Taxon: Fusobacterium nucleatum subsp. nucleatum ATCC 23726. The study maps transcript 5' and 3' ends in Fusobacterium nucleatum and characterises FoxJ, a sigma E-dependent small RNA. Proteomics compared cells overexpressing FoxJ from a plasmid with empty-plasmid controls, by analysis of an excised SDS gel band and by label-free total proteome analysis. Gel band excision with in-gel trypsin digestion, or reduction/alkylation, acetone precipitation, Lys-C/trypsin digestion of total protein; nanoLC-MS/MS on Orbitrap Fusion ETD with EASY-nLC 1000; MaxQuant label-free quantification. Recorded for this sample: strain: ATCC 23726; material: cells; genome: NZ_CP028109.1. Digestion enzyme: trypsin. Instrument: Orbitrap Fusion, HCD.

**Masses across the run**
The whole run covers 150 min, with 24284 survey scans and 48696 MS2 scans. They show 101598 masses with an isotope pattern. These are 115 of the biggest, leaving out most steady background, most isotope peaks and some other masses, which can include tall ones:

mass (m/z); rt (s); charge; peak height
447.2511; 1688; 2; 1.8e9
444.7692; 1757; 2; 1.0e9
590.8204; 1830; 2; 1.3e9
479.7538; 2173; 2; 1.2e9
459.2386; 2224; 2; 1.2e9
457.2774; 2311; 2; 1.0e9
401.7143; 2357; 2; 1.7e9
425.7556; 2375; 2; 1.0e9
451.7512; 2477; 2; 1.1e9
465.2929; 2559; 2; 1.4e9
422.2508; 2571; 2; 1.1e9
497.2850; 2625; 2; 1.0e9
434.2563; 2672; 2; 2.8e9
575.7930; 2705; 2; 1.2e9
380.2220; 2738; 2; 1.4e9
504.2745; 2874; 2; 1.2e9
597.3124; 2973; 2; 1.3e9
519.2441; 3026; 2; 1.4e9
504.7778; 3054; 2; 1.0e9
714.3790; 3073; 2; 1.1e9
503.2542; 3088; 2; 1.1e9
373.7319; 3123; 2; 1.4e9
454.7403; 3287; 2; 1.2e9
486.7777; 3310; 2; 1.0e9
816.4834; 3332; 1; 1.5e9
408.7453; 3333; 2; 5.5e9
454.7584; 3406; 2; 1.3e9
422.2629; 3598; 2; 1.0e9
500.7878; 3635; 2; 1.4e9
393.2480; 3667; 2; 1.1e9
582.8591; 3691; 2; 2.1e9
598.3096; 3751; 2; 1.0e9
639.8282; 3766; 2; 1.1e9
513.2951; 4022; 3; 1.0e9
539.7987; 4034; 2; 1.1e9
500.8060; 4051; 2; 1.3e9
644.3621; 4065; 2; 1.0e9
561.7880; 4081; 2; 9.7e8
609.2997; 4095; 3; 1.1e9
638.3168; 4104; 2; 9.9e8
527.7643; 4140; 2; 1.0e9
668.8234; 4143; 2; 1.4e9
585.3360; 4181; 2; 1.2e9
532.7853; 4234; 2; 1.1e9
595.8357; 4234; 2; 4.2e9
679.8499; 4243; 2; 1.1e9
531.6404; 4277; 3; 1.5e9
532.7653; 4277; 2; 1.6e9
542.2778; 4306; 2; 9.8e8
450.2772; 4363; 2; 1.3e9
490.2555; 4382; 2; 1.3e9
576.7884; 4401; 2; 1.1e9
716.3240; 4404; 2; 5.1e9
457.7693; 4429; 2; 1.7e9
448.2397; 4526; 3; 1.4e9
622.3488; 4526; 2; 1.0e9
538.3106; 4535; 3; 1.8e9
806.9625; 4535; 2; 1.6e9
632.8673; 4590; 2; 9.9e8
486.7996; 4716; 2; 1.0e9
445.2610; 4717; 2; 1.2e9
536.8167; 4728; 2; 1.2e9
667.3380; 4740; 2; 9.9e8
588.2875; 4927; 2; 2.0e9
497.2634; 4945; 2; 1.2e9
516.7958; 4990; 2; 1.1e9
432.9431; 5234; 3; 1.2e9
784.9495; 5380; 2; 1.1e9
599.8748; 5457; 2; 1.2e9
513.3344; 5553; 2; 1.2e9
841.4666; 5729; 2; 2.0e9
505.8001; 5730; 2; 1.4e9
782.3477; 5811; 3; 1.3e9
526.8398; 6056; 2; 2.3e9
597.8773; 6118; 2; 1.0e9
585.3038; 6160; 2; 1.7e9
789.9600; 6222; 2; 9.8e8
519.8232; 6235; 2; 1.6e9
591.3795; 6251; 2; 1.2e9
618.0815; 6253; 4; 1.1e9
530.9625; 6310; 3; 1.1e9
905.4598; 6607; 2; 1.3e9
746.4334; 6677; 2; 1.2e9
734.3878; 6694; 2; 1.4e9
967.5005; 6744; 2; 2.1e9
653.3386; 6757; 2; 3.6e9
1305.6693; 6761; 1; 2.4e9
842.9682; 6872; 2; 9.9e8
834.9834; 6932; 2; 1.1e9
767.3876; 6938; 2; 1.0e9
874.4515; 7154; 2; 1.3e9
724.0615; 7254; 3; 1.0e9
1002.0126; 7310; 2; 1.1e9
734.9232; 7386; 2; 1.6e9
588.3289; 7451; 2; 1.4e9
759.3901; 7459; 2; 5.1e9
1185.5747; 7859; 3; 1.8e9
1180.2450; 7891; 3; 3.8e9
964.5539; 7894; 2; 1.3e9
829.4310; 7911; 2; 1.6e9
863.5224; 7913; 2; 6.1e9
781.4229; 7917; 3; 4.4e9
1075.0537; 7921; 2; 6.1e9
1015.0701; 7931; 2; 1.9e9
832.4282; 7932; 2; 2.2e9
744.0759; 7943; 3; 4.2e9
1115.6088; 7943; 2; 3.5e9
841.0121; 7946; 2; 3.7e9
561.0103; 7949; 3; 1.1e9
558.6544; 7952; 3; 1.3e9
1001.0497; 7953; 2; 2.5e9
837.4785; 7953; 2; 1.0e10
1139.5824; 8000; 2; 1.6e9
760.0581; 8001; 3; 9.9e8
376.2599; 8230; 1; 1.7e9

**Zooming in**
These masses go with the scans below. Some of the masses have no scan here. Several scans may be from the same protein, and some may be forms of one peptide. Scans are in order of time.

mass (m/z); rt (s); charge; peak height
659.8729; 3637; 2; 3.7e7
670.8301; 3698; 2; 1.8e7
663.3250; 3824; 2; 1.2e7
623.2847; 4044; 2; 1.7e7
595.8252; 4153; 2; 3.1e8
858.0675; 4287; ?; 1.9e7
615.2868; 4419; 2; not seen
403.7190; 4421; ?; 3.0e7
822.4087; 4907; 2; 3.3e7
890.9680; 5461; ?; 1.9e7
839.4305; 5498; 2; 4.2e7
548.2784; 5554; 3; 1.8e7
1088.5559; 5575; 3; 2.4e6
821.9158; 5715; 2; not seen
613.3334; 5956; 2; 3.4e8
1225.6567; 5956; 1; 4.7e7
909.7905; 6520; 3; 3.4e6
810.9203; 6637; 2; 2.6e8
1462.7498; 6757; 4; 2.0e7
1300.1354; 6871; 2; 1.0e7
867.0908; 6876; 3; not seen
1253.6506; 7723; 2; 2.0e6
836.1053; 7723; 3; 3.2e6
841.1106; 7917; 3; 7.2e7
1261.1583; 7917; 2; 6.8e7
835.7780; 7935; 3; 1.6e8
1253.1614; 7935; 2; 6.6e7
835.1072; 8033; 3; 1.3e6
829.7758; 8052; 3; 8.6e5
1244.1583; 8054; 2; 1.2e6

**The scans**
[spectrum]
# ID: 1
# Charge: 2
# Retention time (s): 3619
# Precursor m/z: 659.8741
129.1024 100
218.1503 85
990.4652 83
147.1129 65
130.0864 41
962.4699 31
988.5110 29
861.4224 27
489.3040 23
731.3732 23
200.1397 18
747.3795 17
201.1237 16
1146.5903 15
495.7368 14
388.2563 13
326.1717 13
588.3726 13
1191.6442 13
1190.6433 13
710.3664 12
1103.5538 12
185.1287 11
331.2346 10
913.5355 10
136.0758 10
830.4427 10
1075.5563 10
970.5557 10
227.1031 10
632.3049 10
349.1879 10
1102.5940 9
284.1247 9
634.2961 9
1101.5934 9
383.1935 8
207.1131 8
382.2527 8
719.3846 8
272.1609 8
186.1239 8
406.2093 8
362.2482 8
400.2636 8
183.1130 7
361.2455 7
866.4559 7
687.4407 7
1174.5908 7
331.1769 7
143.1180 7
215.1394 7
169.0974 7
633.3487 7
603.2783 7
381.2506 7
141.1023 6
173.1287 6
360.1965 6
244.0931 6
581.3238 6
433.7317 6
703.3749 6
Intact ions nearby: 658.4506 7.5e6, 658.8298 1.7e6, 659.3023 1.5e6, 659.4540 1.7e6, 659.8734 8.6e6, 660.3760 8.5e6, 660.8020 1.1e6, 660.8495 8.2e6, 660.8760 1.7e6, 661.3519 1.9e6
Sequence: KGYGPEVVTGIAK [50%] / KGYGPEVVTGLAK [50%]
Mass alone cannot separate the I and L versions.
Fragment annotation (first sequence):
129.1024 → y1-18
218.1503 → y2
147.1129 → y1
130.0864 → y1-17
988.5110 → b10
489.3040 → y5
731.3732 → b7
200.1397 → y2-18
201.1237 → y2-17
388.2563 → y4
326.1717 → internal PEV
588.3726 → y6
1191.6442 → y12 iso1
1190.6433 → y12
185.1287 → internal IA
331.2346 → y3
913.5355 → y9
136.0758 → Imm-Y
830.4427 → b8
970.5557 → y10
227.1031 → internal PE
632.3049 → b6
349.1879 → b3
1102.5940 → b11 iso1
284.1247 → internal GPE
1101.5934 → b11
383.1935 → internal GPEV
272.1609 → internal TGI
186.1239 → b2
406.2093 → b4
687.4407 → y7
331.1769 → b3-18
169.0974 → b2-17
703.3749 → a7
Further peaks fit a co-eluting peptide: SFRENLNEIAK, 2+, precursor 660.85. Ions: b5 634.2961, b6 747.3795, b7 861.4224, b8 990.4652, b9 1103.5538, b10 1174.5908

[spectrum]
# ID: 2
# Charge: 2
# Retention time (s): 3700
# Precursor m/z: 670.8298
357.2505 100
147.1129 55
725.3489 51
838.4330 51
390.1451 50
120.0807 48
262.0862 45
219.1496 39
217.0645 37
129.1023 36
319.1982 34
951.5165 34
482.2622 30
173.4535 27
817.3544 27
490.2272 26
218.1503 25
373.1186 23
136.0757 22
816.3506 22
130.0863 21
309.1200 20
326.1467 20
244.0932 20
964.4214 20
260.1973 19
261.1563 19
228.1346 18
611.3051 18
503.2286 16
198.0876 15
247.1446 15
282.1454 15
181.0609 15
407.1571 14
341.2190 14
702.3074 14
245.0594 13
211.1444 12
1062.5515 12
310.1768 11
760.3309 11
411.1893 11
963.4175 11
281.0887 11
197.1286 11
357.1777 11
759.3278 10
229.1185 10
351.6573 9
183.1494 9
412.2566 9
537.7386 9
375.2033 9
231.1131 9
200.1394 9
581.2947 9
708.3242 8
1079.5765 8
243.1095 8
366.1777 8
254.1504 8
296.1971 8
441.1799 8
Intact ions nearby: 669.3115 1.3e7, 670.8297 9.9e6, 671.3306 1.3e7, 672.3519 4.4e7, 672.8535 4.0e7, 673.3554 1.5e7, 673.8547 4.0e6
Sequence: M(ox)NQLINEYTAK [99%]
Fragment annotation:
147.1129 → y1
725.3489 → y6
838.4330 → y7
390.1451 → b3
262.0862 → b2
129.1023 → y1-18
319.1982 → y3
951.5165 → y8
482.2622 → y4
218.1503 → y2
373.1186 → b3-17
136.0757 → Imm-Y
130.0863 → y1-17
326.1467 → b3-64
611.3051 → y5
503.2286 → b4
198.0876 → b2-64
407.1571 → internal NEY
341.2190 → internal LIN
245.0594 → b2-17
1062.5515 → y9-17
357.1777 → internal INE
200.1394 → y2-18
708.3242 → y6-17
1079.5765 → y9
Further peaks fit a co-eluting peptide: FVQFGGPDGGDGGK, 2+, precursor 669.31. Ions: b2 247.1446, y3 261.1563, b3 375.2033, y6 490.2272, y8 702.3074, y9 759.3278, y10 816.3506, y11 963.4175

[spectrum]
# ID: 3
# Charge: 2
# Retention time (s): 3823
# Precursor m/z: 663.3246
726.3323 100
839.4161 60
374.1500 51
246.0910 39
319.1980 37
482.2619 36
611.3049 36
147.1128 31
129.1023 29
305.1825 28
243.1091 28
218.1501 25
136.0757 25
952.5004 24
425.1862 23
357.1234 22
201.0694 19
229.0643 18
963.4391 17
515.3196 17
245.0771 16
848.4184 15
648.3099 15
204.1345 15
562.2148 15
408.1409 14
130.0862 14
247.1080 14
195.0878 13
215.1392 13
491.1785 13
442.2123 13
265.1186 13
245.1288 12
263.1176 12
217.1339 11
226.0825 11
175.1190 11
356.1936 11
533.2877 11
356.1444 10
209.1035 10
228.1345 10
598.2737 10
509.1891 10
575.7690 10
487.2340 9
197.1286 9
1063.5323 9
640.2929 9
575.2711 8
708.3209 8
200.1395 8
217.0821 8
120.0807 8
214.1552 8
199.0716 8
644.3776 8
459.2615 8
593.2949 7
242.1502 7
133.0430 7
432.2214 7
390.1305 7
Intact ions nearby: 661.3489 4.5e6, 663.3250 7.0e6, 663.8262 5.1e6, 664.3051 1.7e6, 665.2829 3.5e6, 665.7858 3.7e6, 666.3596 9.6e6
Against scan 2, the neutral mass is about 15.01 Da lighter. Shared peaks include that scan's y1, y2, y3, y4 and y5.
Sequence: MNQLIN(deam)EYTAK [99%]
Fragment annotation:
726.3323 → y6
839.4161 → y7
374.1500 → b3
246.0910 → b2
319.1980 → y3
482.2619 → y4
611.3049 → y5
147.1128 → y1
129.1023 → y1-18
243.1091 → internal NQ
218.1501 → y2
136.0757 → Imm-Y
952.5004 → y8
357.1234 → b3-17
229.0643 → b2-17
245.0771 → internal N(deam)E
408.1409 → internal N(deam)EY
130.0862 → y1-17
247.1080 → internal YT-18
265.1186 → internal YT
356.1936 → internal NQL
509.1891 → internal N(deam)EYT
487.2340 → b4
1063.5323 → y9-17
708.3209 → y6-18
200.1395 → y2-18
217.0821 → internal N(deam)E-28
214.1552 → internal QL-28
593.2949 → y5-18
242.1502 → internal QL
390.1305 → internal N(deam)EY-18

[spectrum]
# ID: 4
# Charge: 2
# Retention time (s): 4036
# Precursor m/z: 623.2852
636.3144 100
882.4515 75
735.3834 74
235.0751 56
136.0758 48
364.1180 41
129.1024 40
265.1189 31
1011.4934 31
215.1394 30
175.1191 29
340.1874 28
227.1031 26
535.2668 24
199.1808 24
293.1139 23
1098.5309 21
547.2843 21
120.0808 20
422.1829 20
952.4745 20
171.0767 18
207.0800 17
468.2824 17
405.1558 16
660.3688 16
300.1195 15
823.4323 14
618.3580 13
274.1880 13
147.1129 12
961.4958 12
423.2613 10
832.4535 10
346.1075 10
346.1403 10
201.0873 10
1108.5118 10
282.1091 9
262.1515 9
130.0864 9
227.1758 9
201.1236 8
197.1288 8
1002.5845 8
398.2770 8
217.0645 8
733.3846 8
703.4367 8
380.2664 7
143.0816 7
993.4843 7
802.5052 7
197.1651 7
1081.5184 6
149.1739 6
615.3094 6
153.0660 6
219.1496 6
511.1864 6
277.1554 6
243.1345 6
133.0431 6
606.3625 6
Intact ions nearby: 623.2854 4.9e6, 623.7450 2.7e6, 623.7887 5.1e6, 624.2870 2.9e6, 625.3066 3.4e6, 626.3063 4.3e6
Sequence: M(ox)SEFVTLC(cam)SR [99%]
Fragment annotation:
636.3144 → y5
882.4515 → y7
735.3834 → y6
235.0751 → b2
364.1180 → b3
1011.4934 → y8
215.1394 → internal TL
175.1191 → y1
535.2668 → y4
1098.5309 → y9
120.0808 → Imm-F
422.1829 → y3
171.0767 → b2-64
207.0800 → a2
405.1558 → y3-17
300.1195 → b3-64
346.1075 → b3-18
262.1515 → y2
201.1236 → internal VT
197.1288 → internal TL-18
217.0645 → b2-18
993.4843 → y8-18
511.1864 → b4
133.0431 → Imm-C(cam)

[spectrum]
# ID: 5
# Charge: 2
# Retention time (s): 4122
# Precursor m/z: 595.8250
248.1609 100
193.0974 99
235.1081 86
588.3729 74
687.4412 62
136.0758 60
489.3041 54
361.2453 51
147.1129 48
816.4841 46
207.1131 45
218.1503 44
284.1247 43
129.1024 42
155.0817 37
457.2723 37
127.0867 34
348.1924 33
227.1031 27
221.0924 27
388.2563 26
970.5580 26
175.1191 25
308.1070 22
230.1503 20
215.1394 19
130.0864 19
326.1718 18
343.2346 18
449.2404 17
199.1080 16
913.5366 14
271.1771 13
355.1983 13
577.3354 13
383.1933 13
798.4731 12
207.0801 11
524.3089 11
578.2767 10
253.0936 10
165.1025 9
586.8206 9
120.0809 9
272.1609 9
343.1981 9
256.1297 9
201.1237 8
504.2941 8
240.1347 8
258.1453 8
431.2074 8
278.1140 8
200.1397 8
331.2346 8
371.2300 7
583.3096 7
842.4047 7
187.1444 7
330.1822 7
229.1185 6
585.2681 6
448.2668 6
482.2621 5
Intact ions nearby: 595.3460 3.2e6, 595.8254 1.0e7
Sequence: GYGPEVVTGIAK [50%] / GYGPEVVTGLAK [50%]
Mass alone cannot separate the I and L versions.
Fragment annotation (first sequence):
193.0974 → a2
588.3729 → y6
687.4412 → y7
136.0758 → Imm-Y
489.3041 → y5
147.1129 → y1
816.4841 → y8
218.1503 → y2
284.1247 → internal GPE
129.1024 → y1-18
155.0817 → internal GP
457.2723 → y9^2+
127.0867 → internal GP-28
227.1031 → internal PE
221.0924 → b2
388.2563 → y4
970.5580 → y10
130.0864 → y1-17
326.1718 → internal PEV
199.1080 → internal PE-28
913.5366 → y9
383.1933 → internal GPEV
798.4731 → y8-18
586.8206 → parent-18^2+
272.1609 → internal TGI
343.1981 → internal TGIA
201.1237 → y2-17
240.1347 → internal VTG-18
258.1453 → internal VTG
278.1140 → b3
200.1397 → y2-18
331.2346 → y3
371.2300 → y4-17
583.3096 → internal PEVVTG
842.4047 → b9-18
229.1185 → internal EV
585.2681 → b6-18
448.2668 → y9-18^2+

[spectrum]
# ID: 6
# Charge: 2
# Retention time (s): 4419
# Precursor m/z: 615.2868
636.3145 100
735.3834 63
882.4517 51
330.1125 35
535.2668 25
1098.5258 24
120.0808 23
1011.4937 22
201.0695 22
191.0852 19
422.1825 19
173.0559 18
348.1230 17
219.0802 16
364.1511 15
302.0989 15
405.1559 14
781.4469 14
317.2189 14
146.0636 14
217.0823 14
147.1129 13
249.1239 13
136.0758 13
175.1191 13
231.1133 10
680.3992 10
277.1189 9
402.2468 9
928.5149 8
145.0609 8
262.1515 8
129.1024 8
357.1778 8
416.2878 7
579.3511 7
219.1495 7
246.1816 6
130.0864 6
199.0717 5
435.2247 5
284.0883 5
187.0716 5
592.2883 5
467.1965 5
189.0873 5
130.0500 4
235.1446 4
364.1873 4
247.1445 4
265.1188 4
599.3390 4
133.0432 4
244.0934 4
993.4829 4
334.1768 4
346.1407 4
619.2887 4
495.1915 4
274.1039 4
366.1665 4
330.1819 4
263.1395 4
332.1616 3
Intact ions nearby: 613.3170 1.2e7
Relative to scan 4, the neutral mass is about 16.00 Da lighter. The peaks in common include scan 4's y2, y3, y4, y5, y6, y7, y8 and y9. Moved by the same mass: that scan's b2 to 219.0802, b3 to 348.1230, b4 to 495.1915.
Sequence: MSEFVTLC(cam)SR [99%]
Fragment annotation:
636.3145 → y5
735.3834 → y6
882.4517 → y7
330.1125 → b3-18
535.2668 → y4
1098.5258 → y9
120.0808 → Imm-F
1011.4937 → y8
201.0695 → b2-18
191.0852 → a2
422.1825 → y3
348.1230 → b3
219.0802 → b2
364.1511 → internal SEF
405.1559 → y3-17
217.0823 → internal SE
249.1239 → internal EF-28
175.1191 → y1
277.1189 → internal EF
262.1515 → y2
219.1495 → internal FV-28
199.0717 → internal SE-18
467.1965 → a4
189.0873 → internal SE-28
247.1445 → internal FV
133.0432 → Imm-C(cam)
993.4829 → y8-18
346.1407 → internal SEF-18
619.2887 → y5-17
495.1915 → b4

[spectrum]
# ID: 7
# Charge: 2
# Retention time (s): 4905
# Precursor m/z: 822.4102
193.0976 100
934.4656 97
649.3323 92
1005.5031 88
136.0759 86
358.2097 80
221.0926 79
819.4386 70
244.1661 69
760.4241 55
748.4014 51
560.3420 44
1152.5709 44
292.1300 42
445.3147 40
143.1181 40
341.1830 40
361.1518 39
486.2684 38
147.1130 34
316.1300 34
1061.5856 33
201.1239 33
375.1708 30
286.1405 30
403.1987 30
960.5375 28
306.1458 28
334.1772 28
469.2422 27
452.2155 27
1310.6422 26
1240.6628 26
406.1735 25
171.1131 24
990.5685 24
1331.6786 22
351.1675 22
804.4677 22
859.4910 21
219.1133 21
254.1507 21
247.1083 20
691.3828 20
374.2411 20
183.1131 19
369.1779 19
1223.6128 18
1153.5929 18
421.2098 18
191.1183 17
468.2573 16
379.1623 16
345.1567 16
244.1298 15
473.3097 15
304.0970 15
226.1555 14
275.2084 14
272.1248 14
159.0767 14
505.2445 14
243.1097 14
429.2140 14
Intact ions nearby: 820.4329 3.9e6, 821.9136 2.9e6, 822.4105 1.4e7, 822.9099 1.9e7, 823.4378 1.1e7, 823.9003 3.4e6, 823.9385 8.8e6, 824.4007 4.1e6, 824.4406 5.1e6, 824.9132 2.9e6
Sequence: GYISAFAN(deam)AVYQNPK [99%]
Fragment annotation:
193.0976 → a2
934.4656 → y8
649.3323 → y5
1005.5031 → y9
136.0759 → Imm-Y
358.2097 → y3
221.0926 → b2
819.4386 → y7
244.1661 → y2
748.4014 → y6
1152.5709 → y10
292.1300 → internal YQ
143.1181 → internal AV-28
341.1830 → y3-17
486.2684 → y4
147.1130 → y1
201.1239 → internal IS
286.1405 → internal N(deam)AV
403.1987 → b4-18
306.1458 → internal SAF
334.1772 → b3
469.2422 → y4-17
1310.6422 → y12
406.1735 → internal YQN
171.1131 → internal AV
219.1133 → internal AF
183.1131 → internal IS-18
1223.6128 → y11
421.2098 → b4
191.1183 → internal AF-28
468.2573 → y4-18
226.1555 → y2-18
159.0767 → internal SA
505.2445 → internal VYQN
243.1097 → internal QN

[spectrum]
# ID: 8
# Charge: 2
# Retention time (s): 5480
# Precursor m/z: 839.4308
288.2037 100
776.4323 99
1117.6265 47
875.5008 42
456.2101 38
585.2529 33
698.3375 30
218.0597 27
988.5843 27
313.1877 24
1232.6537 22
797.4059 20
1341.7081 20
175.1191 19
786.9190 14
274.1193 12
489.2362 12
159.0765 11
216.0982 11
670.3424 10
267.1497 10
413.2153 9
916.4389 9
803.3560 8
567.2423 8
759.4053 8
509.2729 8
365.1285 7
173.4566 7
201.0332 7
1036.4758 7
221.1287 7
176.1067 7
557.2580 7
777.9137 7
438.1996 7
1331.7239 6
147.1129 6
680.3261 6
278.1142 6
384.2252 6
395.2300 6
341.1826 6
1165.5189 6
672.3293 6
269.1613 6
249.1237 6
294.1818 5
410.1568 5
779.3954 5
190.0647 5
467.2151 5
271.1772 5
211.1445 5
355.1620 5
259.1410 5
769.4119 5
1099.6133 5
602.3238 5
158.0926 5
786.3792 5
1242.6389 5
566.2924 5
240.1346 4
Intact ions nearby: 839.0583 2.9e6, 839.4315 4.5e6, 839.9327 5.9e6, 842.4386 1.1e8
Sequence: (cam)-TGMVDEIVPLYDLR [75%] / TGM(cam)VDEIVPLYDLR [5%] / anything else [20%]
Too few site-determining ions to place the modification firmly.
Fragment annotation (first sequence):
288.2037 → y2
776.4323 → y6
1117.6265 → y9
875.5008 → y7
988.5843 → y8
1232.6537 → y10
175.1191 → y1
489.2362 → internal PLYD
159.0765 → b1
216.0982 → b2
803.3560 → b7
759.4053 → y6-17
1331.7239 → y11
271.1772 → y2-17
211.1445 → internal PL
1099.6133 → y9-18
602.3238 → internal PLYDL
158.0926 → y1-17
566.2924 → y4

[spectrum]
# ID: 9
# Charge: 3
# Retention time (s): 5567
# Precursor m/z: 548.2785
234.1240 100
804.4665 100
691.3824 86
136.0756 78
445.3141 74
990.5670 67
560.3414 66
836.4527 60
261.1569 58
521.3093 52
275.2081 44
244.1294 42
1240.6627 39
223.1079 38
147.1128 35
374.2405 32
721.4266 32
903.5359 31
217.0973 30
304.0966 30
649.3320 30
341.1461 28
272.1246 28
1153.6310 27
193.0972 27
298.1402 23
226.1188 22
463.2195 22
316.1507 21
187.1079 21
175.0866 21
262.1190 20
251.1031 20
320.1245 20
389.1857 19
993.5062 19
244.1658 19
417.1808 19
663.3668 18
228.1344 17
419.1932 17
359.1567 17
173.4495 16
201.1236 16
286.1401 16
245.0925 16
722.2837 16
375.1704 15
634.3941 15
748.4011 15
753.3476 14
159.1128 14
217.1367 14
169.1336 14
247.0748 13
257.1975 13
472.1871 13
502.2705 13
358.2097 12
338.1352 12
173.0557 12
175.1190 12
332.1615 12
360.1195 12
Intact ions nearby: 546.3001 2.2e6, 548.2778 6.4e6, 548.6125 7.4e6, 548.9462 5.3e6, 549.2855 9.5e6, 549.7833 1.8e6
Compared with scan 7, this peptide measures about 0.99 Da lighter. The peaks in common include scan 7's y1, y2, y3, y5 and y6.
Sequence: GYISAFANAVYQNPK [90%]
Fragment annotation:
136.0756 → Imm-Y
147.1128 → y1
649.3320 → y5
193.0972 → a2
244.1658 → y2
748.4011 → y6
358.2097 → y3

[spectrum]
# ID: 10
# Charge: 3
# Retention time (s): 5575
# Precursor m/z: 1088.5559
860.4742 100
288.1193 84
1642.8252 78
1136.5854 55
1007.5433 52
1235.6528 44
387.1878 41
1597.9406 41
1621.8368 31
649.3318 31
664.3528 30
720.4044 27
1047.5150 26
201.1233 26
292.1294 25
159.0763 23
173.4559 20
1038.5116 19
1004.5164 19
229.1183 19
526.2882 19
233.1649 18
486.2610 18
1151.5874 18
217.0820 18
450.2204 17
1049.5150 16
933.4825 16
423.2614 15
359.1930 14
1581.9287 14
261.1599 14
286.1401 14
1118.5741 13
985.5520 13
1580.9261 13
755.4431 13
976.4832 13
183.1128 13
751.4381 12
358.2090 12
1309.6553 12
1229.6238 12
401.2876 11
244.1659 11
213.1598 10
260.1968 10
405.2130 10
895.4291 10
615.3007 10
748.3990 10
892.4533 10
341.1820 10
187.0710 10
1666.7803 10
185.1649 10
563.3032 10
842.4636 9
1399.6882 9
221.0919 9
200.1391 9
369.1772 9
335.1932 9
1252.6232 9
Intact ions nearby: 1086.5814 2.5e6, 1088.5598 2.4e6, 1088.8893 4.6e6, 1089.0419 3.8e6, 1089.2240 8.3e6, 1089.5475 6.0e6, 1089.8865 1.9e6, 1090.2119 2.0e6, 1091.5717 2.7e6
Sequence: TGM(ox)VDEIVPLYDLRGYISAFANAVYQNPK as its M+3 isotope [90%]
Fragment annotation:
1642.8252 → y15
1007.5433 → b10-64
649.3318 → y5
159.0763 → b2
1004.5164 → y9
1151.5874 → y10
933.4825 → y8
358.2090 → y3
1309.6553 → y12
244.1659 → y2
748.3990 → y6
341.1820 → y3-17

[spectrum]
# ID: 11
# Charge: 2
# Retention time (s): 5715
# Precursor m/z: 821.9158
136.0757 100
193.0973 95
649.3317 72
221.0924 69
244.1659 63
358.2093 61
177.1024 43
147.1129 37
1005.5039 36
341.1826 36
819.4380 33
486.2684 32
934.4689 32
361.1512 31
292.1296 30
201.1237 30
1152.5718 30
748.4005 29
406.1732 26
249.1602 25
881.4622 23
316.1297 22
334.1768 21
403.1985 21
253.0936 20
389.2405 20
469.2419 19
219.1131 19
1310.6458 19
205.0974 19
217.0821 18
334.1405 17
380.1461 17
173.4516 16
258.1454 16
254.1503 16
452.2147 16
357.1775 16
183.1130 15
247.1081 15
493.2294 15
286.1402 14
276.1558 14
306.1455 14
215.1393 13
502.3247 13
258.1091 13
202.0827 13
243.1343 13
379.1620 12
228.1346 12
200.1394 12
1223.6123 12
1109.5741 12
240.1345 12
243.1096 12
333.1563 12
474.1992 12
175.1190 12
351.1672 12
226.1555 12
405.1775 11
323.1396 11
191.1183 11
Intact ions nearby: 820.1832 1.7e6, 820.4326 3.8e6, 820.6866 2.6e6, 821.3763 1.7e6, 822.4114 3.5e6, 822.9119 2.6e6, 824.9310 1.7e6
The same neutral mass as scan 9, at another charge, but 2 min later. Shared peaks include that scan's y1, y2, y3, y5 and y6.
Sequence: GYISAFANAVYQNPK [99%]
Fragment annotation:
136.0757 → Imm-Y
193.0973 → a2
649.3317 → y5
221.0924 → b2
244.1659 → y2
358.2093 → y3
147.1129 → y1
341.1826 → y3-17
819.4380 → y7
486.2684 → y4
292.1296 → internal YQ
201.1237 → internal IS
748.4005 → y6
406.1732 → internal YQN
334.1768 → b3
403.1985 → b4-18
469.2419 → y4-17
219.1131 → internal AF
183.1130 → internal IS-18
306.1455 → internal SAF
243.1096 → internal QN
333.1563 → internal FAN
226.1555 → y2-18
191.1183 → internal AF-28

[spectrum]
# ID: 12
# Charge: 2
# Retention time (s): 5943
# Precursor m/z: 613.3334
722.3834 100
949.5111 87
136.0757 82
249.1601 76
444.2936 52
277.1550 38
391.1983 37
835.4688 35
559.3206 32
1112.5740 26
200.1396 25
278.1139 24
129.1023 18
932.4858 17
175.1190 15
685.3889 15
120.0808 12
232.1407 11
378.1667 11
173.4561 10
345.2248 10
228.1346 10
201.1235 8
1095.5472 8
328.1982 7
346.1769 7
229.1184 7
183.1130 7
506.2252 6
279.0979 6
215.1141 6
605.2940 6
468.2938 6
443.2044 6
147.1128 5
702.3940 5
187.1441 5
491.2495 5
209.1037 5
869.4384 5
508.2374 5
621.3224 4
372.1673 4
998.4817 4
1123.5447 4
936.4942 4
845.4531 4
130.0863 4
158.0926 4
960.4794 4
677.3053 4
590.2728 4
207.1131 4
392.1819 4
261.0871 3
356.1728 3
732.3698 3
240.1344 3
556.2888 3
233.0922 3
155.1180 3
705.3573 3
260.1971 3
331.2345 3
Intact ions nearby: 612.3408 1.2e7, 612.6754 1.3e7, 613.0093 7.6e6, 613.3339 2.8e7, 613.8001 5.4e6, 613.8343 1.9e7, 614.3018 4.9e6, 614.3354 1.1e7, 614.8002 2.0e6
Sequence: IYNIYDVIGR [99%]
Fragment annotation:
722.3834 → y6
949.5111 → y8
136.0757 → Imm-Y
249.1601 → a2
444.2936 → y4
277.1550 → b2
391.1983 → b3
835.4688 → y7
559.3206 → y5
1112.5740 → y9
200.1396 → internal NI-28
278.1139 → internal YN
932.4858 → y8-17
175.1190 → y1
232.1407 → y2
378.1667 → internal YDV
345.2248 → y3
228.1346 → internal NI
1095.5472 → y9-17
328.1982 → y3-17
506.2252 → internal NIYD
279.0979 → internal YD
215.1141 → y2-17
491.2495 → internal IYDV
158.0926 → y1-17
392.1819 → internal IYD
705.3573 → y6-17
Further peaks fit a co-eluting peptide: KIGSIADITSFSFHAIK, 3+, precursor 612.34. Ions: y1 147.1128, y2 260.1971, y3 331.2345, y4 468.2938, b7 685.3889, y6 702.3940, y8 936.4942

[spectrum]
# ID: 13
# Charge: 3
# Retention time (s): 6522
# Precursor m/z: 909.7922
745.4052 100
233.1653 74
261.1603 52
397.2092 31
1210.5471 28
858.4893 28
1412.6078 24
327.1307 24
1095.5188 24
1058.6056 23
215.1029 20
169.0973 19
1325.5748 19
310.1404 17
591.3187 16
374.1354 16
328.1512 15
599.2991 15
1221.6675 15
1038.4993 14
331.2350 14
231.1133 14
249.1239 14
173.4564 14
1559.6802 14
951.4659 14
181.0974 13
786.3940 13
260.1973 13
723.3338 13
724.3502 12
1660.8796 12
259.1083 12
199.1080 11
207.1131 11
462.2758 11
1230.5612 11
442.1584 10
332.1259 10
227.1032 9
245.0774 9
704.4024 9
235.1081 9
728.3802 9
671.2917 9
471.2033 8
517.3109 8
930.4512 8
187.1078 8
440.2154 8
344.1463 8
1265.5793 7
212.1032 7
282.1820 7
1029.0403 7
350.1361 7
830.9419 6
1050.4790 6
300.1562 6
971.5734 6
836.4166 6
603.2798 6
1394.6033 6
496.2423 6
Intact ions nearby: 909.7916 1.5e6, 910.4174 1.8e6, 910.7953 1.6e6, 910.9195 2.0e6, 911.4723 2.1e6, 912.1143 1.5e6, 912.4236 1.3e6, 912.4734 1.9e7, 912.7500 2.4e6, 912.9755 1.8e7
Sequence: VDEPTEPALDPNDLYSIIPMNQKK [90%]
Fragment annotation:
745.4052 → y6
397.2092 → internal PALD
858.4893 → y7
327.1307 → internal DPN
1058.6056 → y9
215.1029 → b2
310.1404 → internal EPT-18
328.1512 → internal EPT
599.2991 → internal PMNQK
1221.6675 → y10
1660.8796 → y14
442.1584 → internal DPND
728.3802 → y6-17
671.2917 → b6
471.2033 → internal PMNQ
517.3109 → y4
187.1078 → a2
440.2154 → internal LDPN
344.1463 → b3
282.1820 → internal PAL
1029.0403 → y18^2+
830.9419 → y14^2+
300.1562 → internal ALD
971.5734 → y8
603.2798 → internal PNDLY
496.2423 → internal PTEPA

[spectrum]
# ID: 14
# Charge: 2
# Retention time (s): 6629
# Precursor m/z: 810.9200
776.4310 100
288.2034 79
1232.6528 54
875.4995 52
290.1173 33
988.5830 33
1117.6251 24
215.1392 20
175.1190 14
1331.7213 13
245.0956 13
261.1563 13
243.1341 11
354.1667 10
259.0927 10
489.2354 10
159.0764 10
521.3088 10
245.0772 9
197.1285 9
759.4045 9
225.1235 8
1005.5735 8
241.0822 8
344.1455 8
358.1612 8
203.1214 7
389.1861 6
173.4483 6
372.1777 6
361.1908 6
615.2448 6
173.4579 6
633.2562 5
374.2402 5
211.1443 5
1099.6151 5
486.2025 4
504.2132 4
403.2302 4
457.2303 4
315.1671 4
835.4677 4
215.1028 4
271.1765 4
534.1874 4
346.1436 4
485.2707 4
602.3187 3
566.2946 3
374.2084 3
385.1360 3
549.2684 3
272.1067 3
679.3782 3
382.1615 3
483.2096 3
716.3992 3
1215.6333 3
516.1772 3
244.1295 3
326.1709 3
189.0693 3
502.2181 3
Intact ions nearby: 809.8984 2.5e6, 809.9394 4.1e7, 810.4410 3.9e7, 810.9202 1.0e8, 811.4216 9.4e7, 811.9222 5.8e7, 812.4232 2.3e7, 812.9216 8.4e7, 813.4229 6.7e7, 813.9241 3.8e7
Sequence: TGMVDEIVPLYDLR [99%]
Fragment annotation:
776.4310 → y6
288.2034 → y2
1232.6528 → y10
875.4995 → y7
290.1173 → b3
988.5830 → y8
1117.6251 → y9
215.1392 → internal EI-28
175.1190 → y1
1331.7213 → y11
243.1341 → internal EI
489.2354 → internal PLYD
159.0764 → b2
245.0772 → internal DE
197.1285 → internal VP
759.4045 → y6-17
225.1235 → internal EI-18
344.1455 → internal VDE
358.1612 → internal DEI
389.1861 → b4
361.1908 → a4
615.2448 → b6-18
633.2562 → b6
211.1443 → internal PL
1099.6151 → y9-18
486.2025 → b5-18
504.2132 → b5
403.2302 → y3
457.2303 → internal VDEI
215.1028 → internal VD
271.1765 → y2-17
346.1436 → internal MVD
602.3187 → internal PLYDL
566.2946 → y4
374.2084 → internal PLY
549.2684 → y4-17
272.1067 → b3-18
679.3782 → y5
1215.6333 → y10-17
189.0693 → internal GM

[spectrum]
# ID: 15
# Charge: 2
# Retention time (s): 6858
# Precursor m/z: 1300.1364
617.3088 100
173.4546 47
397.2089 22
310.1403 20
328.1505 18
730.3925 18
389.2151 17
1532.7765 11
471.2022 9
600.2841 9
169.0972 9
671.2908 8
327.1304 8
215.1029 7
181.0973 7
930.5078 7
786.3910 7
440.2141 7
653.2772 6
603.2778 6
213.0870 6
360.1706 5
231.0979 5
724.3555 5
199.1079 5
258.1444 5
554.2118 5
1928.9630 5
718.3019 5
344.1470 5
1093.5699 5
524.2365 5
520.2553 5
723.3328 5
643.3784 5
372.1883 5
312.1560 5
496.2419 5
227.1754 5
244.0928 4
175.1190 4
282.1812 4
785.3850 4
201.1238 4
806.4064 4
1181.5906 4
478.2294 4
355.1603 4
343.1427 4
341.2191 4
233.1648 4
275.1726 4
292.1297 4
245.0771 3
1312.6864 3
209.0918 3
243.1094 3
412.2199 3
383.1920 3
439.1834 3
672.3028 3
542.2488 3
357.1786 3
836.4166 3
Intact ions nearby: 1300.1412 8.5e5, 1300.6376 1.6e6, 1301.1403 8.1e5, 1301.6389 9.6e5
Relative to scan 13, this peptide measures about 128.10 Da lighter. Shared peaks include scan 13's b2, b3 and b6. Moved by the same mass: scan 13's y4 to 389.2151 (y3 here), y6 to 617.3088 (y5 here), y7 to 730.3925 (y6 here), y9 to 930.5078 (y8 here), y10 to 1093.5699 (y9 here).
Sequence: VDEPTEPALDPNDLYSIIPMNQK [99%]
Fragment annotation:
617.3088 → y5
397.2089 → internal PALD
310.1403 → internal EPT-18
328.1505 → internal EPT
730.3925 → y6
389.2151 → y3
1532.7765 → y13
471.2022 → internal PMNQ
600.2841 → y5-17
169.0972 → internal PA
671.2908 → b6
327.1304 → internal DPN
215.1029 → b2
181.0973 → internal PT-18
930.5078 → y8
440.2141 → internal LDPN
653.2772 → b6-18
603.2778 → internal PNDLY
213.0870 → internal DP
231.0979 → internal TE
199.1079 → internal PT
258.1444 → y2-17
1928.9630 → y17
344.1470 → b3
1093.5699 → y9
524.2365 → b5-18
520.2553 → y4
372.1883 → y3-17
496.2419 → internal PTEPA
227.1754 → internal II
282.1812 → internal PAL
201.1238 → internal SI
343.1427 → internal PMN
275.1726 → y2
245.0771 → internal DE
243.1094 → internal NQ
542.2488 → b5

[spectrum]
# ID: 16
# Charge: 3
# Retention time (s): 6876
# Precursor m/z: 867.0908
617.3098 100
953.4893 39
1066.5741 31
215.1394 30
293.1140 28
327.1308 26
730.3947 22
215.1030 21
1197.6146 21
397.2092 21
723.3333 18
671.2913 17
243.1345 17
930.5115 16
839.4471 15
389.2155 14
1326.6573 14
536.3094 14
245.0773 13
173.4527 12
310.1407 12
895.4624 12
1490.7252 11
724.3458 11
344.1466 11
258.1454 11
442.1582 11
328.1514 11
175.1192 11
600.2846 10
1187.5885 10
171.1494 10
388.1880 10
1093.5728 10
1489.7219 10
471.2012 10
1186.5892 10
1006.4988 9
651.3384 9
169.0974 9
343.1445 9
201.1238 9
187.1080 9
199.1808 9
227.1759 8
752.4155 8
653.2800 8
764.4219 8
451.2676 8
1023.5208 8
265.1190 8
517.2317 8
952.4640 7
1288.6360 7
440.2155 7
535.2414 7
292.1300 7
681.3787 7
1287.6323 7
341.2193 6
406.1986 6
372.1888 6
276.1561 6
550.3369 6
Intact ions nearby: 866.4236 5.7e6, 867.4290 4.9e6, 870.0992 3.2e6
Same neutral mass as scan 15, at another charge and at about the same time. The peaks in common include scan 15's b2, b3, b6, y3, y5, y6, y8 and y9.
Sequence: VDEPTEPALDPNDLYSIIPMNQK [90%]
Fragment annotation:
617.3098 → y5
327.1308 → internal DPN
730.3947 → y6
215.1030 → b2
397.2092 → internal PALD
671.2913 → b6
930.5115 → y8
389.2155 → y3
310.1407 → internal EPT-18
344.1466 → b3
258.1454 → y2-17
442.1582 → internal DPND
328.1514 → internal EPT
600.2846 → y5-17
1093.5728 → y9
471.2012 → internal PMNQ
343.1445 → internal PMN
187.1080 → a2
653.2800 → b6-18
952.4640 → b9
440.2155 → internal LDPN
372.1888 → y3-17
Further peaks fit a co-eluting peptide: EIYEMLNSAMVLYR, 2+, precursor 866.42. Ions: y1 175.1192, b2 243.1345, b3 406.1986, y3 451.2676, b4 535.2414, y4 550.3369, y5 681.3787, y6 752.4155, y7 839.4471, y8 953.4893, y9 1066.5741, y10 1197.6146, y11 1326.6573, y12 1489.7219

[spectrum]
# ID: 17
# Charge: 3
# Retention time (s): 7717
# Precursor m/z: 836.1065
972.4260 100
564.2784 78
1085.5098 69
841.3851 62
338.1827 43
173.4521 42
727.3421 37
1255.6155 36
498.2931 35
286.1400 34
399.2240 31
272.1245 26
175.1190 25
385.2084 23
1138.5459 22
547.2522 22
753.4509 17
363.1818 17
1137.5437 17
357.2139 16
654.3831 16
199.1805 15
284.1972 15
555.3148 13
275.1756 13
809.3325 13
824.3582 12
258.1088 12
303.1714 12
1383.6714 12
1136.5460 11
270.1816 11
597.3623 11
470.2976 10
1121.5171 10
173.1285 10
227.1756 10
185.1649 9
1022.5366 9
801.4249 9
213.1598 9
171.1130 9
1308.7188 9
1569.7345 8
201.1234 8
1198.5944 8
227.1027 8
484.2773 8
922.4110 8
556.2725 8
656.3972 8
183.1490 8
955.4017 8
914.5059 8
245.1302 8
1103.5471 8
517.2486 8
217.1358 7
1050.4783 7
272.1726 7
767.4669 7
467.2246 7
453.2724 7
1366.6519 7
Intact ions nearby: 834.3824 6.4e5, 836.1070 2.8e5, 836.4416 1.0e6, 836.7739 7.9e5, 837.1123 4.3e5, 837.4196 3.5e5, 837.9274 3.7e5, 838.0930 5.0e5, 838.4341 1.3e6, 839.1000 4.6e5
Sequence: VDGLLVGVIAN(deam)AQGLLMNYPEYR [95%]
Fragment annotation:
972.4260 → y7
564.2784 → y4
1085.5098 → y8
841.3851 → y6
338.1827 → y2
727.3421 → y5
1255.6155 → y10
498.2931 → b5
286.1400 → internal DGL
399.2240 → internal DGLL
272.1245 → b3
175.1190 → y1
385.2084 → b4
547.2522 → y4-17
753.4509 → b8
357.2139 → a4
654.3831 → b7
199.1805 → internal LL-28
284.1972 → internal GLL
824.3582 → y6-17
258.1088 → internal AN(deam)A
1383.6714 → y11
270.1816 → internal LVG
597.3623 → b6
470.2976 → a5
227.1756 → internal LL
185.1649 → internal LV-28
213.1598 → internal LV
171.1130 → internal GL
1308.7188 → b14
1569.7345 → y13
1198.5944 → y9
227.1027 → internal PE
955.4017 → y7-17
245.1302 → internal LM
217.1358 → internal LM-28
467.2246 → y3
1366.6519 → y11-17

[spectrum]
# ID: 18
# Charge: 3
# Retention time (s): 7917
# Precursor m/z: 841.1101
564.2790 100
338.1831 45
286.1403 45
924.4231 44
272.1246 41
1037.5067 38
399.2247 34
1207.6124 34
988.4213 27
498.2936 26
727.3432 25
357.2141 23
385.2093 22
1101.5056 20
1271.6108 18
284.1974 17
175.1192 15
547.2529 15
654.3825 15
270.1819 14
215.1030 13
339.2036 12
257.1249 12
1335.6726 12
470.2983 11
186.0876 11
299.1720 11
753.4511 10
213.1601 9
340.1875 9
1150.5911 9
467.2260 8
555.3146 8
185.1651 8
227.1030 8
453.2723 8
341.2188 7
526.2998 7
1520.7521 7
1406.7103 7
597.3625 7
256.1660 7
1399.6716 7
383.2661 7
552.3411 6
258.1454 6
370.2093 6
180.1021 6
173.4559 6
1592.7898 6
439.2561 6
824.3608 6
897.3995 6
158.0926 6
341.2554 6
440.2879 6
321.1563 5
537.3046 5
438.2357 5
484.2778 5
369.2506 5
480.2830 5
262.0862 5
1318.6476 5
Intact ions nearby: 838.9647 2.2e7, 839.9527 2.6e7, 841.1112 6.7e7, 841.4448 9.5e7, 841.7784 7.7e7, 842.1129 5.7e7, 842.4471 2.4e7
Compared with scan 17, the neutral mass is about 15.01 Da heavier. The peaks in common include scan 17's b6, b7, b8, y1, y2, y3, y4 and y5.
Sequence: VDGLLVGVIANAQGLLM(ox)NYPEYR [99%]
Fragment annotation:
564.2790 → y4
338.1831 → y2
286.1403 → internal DGL
924.4231 → y7-64
272.1246 → b3
1037.5067 → y8-64
399.2247 → internal DGLL
1207.6124 → y10-64
988.4213 → y7
498.2936 → b5
727.3432 → y5
357.2141 → a4
385.2093 → b4
1101.5056 → y8
1271.6108 → y10
284.1974 → internal GLL
175.1192 → y1
547.2529 → y4-17
654.3825 → b7
270.1819 → internal LVG
215.1030 → b2
257.1249 → internal ANA
1335.6726 → y11-64
470.2983 → a5
186.0876 → internal AN
299.1720 → internal IAN
753.4511 → b8
213.1601 → internal LV
1150.5911 → y9-64
467.2260 → y3
185.1651 → internal LV-28
227.1030 → internal PE
341.2188 → internal GVIA
1520.7521 → y13-64
1406.7103 → y12-64
597.3625 → b6
256.1660 → internal VGV
1399.6716 → y11
383.2661 → internal GLLV
370.2093 → internal IANA
824.3608 → y6-17
158.0926 → y1-17
321.1563 → y2-17
369.2506 → internal LVGV
480.2830 → b5-18
262.0862 → internal M(ox)N

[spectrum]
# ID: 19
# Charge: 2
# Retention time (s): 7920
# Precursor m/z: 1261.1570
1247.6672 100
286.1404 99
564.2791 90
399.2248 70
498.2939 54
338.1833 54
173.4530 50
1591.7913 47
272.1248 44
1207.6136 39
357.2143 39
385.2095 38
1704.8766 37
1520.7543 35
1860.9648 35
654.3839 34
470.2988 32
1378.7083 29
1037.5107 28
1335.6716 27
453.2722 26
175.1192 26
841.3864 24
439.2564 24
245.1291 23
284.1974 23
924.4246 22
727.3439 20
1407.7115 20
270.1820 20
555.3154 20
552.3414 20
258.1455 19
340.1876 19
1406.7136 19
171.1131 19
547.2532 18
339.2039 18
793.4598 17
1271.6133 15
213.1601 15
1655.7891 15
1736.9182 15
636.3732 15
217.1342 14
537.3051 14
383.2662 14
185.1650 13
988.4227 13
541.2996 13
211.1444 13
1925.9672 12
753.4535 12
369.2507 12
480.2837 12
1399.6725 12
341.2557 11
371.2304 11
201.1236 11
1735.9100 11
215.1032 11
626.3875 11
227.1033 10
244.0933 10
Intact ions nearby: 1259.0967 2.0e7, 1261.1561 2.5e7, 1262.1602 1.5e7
The same neutral mass as scan 18, in a different charge state and at about the same time. Shared peaks include scan 18's b8, y1, y2, y4, y5, y7, y10 and y11.
Sequence: VDGLLVGVIANAQGLLM(ox)NYPEYR [95%]
Fragment annotation:
286.1404 → internal DGL
564.2791 → y4
399.2248 → internal DGLL
498.2939 → b5
338.1833 → y2
1591.7913 → y14-64
272.1248 → b3
1207.6136 → y10-64
357.2143 → a4
385.2095 → b4
1704.8766 → y15-64
1520.7543 → y13-64
1860.9648 → y17-64
654.3839 → b7
470.2988 → a5
1037.5107 → y8-64
1335.6716 → y11-64
175.1192 → y1
841.3864 → y6
284.1974 → internal GLL
924.4246 → y7-64
727.3439 → y5
1407.7115 → y12-64 iso1
270.1820 → internal LVG
1406.7136 → y12-64
547.2532 → y4-17
1271.6133 → y10
1655.7891 → y14
636.3732 → b7-18
383.2662 → internal GLLV
988.4227 → y7
753.4535 → b8
369.2507 → internal LVGV
480.2837 → b5-18
1399.6725 → y11
215.1032 → b2
626.3875 → a7

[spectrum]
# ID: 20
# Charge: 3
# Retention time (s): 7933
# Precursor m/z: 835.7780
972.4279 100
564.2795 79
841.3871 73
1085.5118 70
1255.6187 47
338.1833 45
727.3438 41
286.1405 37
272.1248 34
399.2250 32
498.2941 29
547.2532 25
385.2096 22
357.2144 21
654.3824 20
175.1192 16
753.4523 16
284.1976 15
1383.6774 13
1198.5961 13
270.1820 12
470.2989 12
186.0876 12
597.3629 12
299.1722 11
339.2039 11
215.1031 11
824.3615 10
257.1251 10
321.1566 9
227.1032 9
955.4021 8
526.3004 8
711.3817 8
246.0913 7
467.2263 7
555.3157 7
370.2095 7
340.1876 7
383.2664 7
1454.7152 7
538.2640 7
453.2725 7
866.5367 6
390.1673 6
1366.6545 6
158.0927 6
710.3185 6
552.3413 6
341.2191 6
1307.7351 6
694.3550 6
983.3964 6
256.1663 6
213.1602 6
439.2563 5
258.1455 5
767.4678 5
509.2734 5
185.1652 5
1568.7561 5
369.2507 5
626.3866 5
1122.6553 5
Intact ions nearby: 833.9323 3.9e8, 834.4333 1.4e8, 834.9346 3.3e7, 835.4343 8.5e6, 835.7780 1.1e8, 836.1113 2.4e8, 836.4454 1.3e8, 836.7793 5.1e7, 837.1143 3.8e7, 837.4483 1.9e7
Against scan 17, the neutral mass is about 0.99 Da lighter. Shared peaks include that scan's y4, y5, y6, y7, y8, y9, y10 and y11. Shifted by that mass: that scan's b14 to 1307.7351, y13 to 1568.7561.
Sequence: VDGLLVGVIANAQGLLMNYPEYR [99%]
Fragment annotation:
972.4279 → y7
564.2795 → y4
841.3871 → y6
1085.5118 → y8
1255.6187 → y10
338.1833 → y2
727.3438 → y5
286.1405 → internal DGL
272.1248 → b3
399.2250 → internal DGLL
498.2941 → b5
547.2532 → y4-17
385.2096 → b4
357.2144 → a4
654.3824 → b7
175.1192 → y1
753.4523 → b8
284.1976 → internal GLL
1383.6774 → y11
1198.5961 → y9
270.1820 → internal LVG
470.2989 → a5
186.0876 → internal AN
597.3629 → b6
299.1722 → internal IAN
215.1031 → b2
824.3615 → y6-17
257.1251 → internal ANA
321.1566 → y2-17
227.1032 → internal PE
955.4021 → y7-17
246.0913 → internal MN
467.2263 → y3
370.2095 → internal IANA
383.2664 → internal GLLV
1454.7152 → y12
866.5367 → b9
390.1673 → internal YPE
1366.6545 → y11-17
158.0927 → y1-17
710.3185 → y5-17
341.2191 → internal GVIA
1307.7351 → b14
256.1663 → internal VGV
213.1602 → internal LV
185.1652 → internal LV-28
1568.7561 → y13
369.2507 → internal LVGV
626.3866 → a7
1122.6553 → b12

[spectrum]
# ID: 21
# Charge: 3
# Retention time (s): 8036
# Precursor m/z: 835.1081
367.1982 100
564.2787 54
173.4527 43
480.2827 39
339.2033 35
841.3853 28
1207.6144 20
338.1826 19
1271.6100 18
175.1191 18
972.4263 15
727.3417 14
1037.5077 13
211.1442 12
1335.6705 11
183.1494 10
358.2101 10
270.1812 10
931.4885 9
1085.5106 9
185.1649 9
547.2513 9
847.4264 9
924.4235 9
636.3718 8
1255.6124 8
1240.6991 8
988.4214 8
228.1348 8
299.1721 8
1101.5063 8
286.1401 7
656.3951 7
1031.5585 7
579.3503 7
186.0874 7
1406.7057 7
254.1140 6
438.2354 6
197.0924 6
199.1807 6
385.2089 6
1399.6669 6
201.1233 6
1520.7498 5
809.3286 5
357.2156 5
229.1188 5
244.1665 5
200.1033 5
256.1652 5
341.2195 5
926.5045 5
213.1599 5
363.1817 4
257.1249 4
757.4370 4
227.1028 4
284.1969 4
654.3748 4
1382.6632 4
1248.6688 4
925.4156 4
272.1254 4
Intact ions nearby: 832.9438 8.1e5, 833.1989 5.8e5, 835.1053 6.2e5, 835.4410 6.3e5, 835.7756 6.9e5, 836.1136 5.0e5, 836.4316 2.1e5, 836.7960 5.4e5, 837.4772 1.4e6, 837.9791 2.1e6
Sequence: unknown

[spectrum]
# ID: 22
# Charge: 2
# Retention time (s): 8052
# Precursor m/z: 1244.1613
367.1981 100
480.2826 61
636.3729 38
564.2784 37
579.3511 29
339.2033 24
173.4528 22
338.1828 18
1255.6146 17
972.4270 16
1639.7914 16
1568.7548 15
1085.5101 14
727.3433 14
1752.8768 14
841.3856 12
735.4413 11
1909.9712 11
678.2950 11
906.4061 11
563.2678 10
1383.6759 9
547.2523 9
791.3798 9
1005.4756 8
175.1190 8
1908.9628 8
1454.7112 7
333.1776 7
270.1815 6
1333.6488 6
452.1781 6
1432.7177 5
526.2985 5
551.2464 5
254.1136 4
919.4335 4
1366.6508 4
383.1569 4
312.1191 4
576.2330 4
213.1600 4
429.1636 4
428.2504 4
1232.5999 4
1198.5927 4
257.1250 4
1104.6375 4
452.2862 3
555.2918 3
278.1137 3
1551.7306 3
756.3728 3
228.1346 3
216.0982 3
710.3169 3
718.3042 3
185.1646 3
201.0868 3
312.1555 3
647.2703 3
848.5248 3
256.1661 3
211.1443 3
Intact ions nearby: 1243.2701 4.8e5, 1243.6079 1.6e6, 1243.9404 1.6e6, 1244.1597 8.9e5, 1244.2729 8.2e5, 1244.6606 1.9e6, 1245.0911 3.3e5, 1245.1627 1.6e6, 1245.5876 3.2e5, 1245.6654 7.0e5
Against scan 20, this peptide measures about 18.00 Da lighter. The peaks in common include scan 20's y6, y7, y8, y9, y10, y11, y12 and y13. Moved by the same mass: that scan's b3 to 254.1136, b4 to 367.1981, b5 to 480.2826, b6 to 579.3511, b7 to 636.3729.
Sequence: VD(-h2o)GLLVGVIANAQGLLMNYPEYR [85%] / anything else [15%]
Fragment annotation:
367.1981 → b4
480.2826 → b5
636.3729 → b7
564.2784 → y4
579.3511 → b6
339.2033 → a4
338.1828 → y2
1255.6146 → y10
972.4270 → y7
1639.7914 → y14
1568.7548 → y13
1085.5101 → y8
727.3433 → y5
1752.8768 → y15
841.3856 → y6
735.4413 → b8
1909.9712 → y17 iso1
1383.6759 → y11
547.2523 → y4-17
175.1190 → y1
1908.9628 → y17
1454.7112 → y12
270.1815 → internal LVG
254.1136 → b3
1366.6508 → y11-17
213.1600 → internal LV
1198.5927 → y9
257.1250 → internal ANA
1104.6375 → b12
452.2862 → a5
278.1137 → internal NY
1551.7306 → y13-17
710.3169 → y5-17
185.1646 → internal LV-28
848.5248 → b9
256.1661 → internal VGV

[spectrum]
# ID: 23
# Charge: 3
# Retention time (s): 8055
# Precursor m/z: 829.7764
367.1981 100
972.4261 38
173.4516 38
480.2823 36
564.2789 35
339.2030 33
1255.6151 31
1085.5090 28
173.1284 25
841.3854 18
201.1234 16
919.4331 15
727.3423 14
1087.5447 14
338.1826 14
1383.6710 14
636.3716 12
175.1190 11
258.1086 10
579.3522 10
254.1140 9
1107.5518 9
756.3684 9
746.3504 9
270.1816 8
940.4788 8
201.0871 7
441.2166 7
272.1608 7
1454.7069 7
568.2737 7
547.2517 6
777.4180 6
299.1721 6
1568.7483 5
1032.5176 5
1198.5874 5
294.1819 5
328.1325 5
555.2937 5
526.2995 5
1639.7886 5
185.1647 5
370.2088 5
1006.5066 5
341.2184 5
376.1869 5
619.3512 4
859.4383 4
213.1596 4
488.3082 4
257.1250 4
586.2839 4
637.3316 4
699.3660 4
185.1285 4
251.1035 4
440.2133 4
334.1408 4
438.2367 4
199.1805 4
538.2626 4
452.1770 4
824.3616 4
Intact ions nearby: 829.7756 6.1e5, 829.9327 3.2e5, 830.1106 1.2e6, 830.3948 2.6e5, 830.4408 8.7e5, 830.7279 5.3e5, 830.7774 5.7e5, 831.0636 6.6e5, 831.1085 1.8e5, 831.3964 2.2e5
The same neutral mass as scan 22, in a different charge state and at about the same time. Shared peaks include scan 22's y7, y8, y9, y10, y11, y12, y13 and y14.
Sequence: VD(-h2o)GLLVGVIANAQGLLMNYPEYR [85%] / anything else [15%]
Fragment annotation:
367.1981 → b4
972.4261 → y7
480.2823 → b5
564.2789 → y4
339.2030 → a4
1255.6151 → y10
1085.5090 → y8
841.3854 → y6
727.3423 → y5
338.1826 → y2
1383.6710 → y11
636.3716 → b7
175.1190 → y1
579.3522 → b6
254.1140 → b3
270.1816 → internal LVG
1454.7069 → y12
547.2517 → y4-17
299.1721 → internal IAN
1568.7483 → y13
1198.5874 → y9
1639.7886 → y14
185.1647 → internal LV-28
370.2088 → internal IANA
341.2184 → internal GVIA
213.1596 → internal LV
257.1250 → internal ANA
185.1285 → internal IA
824.3616 → y6-17

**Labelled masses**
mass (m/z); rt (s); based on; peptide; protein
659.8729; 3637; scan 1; KGYGPEVVTGIAK (I or L uncertain); gcdA
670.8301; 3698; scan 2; M(ox)NQLINEYTAK; gcdA
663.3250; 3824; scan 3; MNQLIN(deam)EYTAK; gcdA
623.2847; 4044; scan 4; M(ox)SEFVTLC(cam)SR; gcdA
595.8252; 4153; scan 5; GYGPEVVTGIAK (I or L uncertain); gcdA
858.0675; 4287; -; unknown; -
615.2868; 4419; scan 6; MSEFVTLC(cam)SR; gcdA
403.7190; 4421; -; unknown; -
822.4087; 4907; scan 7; GYISAFAN(deam)AVYQNPK; gcdA
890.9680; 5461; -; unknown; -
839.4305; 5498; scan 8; (cam)-TGMVDEIVPLYDLR (site uncertain); gcdA
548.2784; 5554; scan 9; GYISAFANAVYQNPK; gcdA
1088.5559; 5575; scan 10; TGM(ox)VDEIVPLYDLRGYISAFANAVYQNPK as its M+3 isotope; gcdA
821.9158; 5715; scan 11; GYISAFANAVYQNPK; gcdA
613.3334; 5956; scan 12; IYNIYDVIGR; gcdA
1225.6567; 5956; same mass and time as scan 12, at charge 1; IYNIYDVIGR; gcdA
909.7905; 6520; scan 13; VDEPTEPALDPNDLYSIIPMNQKK; gcdA
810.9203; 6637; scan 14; TGMVDEIVPLYDLR; gcdA
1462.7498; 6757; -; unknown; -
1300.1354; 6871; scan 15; VDEPTEPALDPNDLYSIIPMNQK; gcdA
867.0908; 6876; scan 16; VDEPTEPALDPNDLYSIIPMNQK; gcdA
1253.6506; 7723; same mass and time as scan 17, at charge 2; VDGLLVGVIAN(deam)AQGLLMNYPEYR; gcdA
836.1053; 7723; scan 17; VDGLLVGVIAN(deam)AQGLLMNYPEYR; gcdA
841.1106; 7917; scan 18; VDGLLVGVIANAQGLLM(ox)NYPEYR; gcdA
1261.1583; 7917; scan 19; VDGLLVGVIANAQGLLM(ox)NYPEYR; gcdA
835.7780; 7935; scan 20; VDGLLVGVIANAQGLLMNYPEYR; gcdA
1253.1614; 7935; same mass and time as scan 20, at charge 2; VDGLLVGVIANAQGLLMNYPEYR; gcdA
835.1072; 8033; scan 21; unknown; -
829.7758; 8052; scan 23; VD(-h2o)GLLVGVIANAQGLLMNYPEYR; gcdA
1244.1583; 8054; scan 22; VD(-h2o)GLLVGVIANAQGLLMNYPEYR; gcdA

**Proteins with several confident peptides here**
- Scans 1, 2, 3, 4, 5, 6, 7, 8, 9, 10, 11, 12, 13, 14, 15, 16, 17, 18, 19, 20, 22 and 23: 11 peptides of Glutaconyl-CoA decarboxylase subunit alpha (gcdA, D5RC23). These scans cover residues 294-327, 339-374, 392-401, 514-524 and 533-561 of its 584 residues.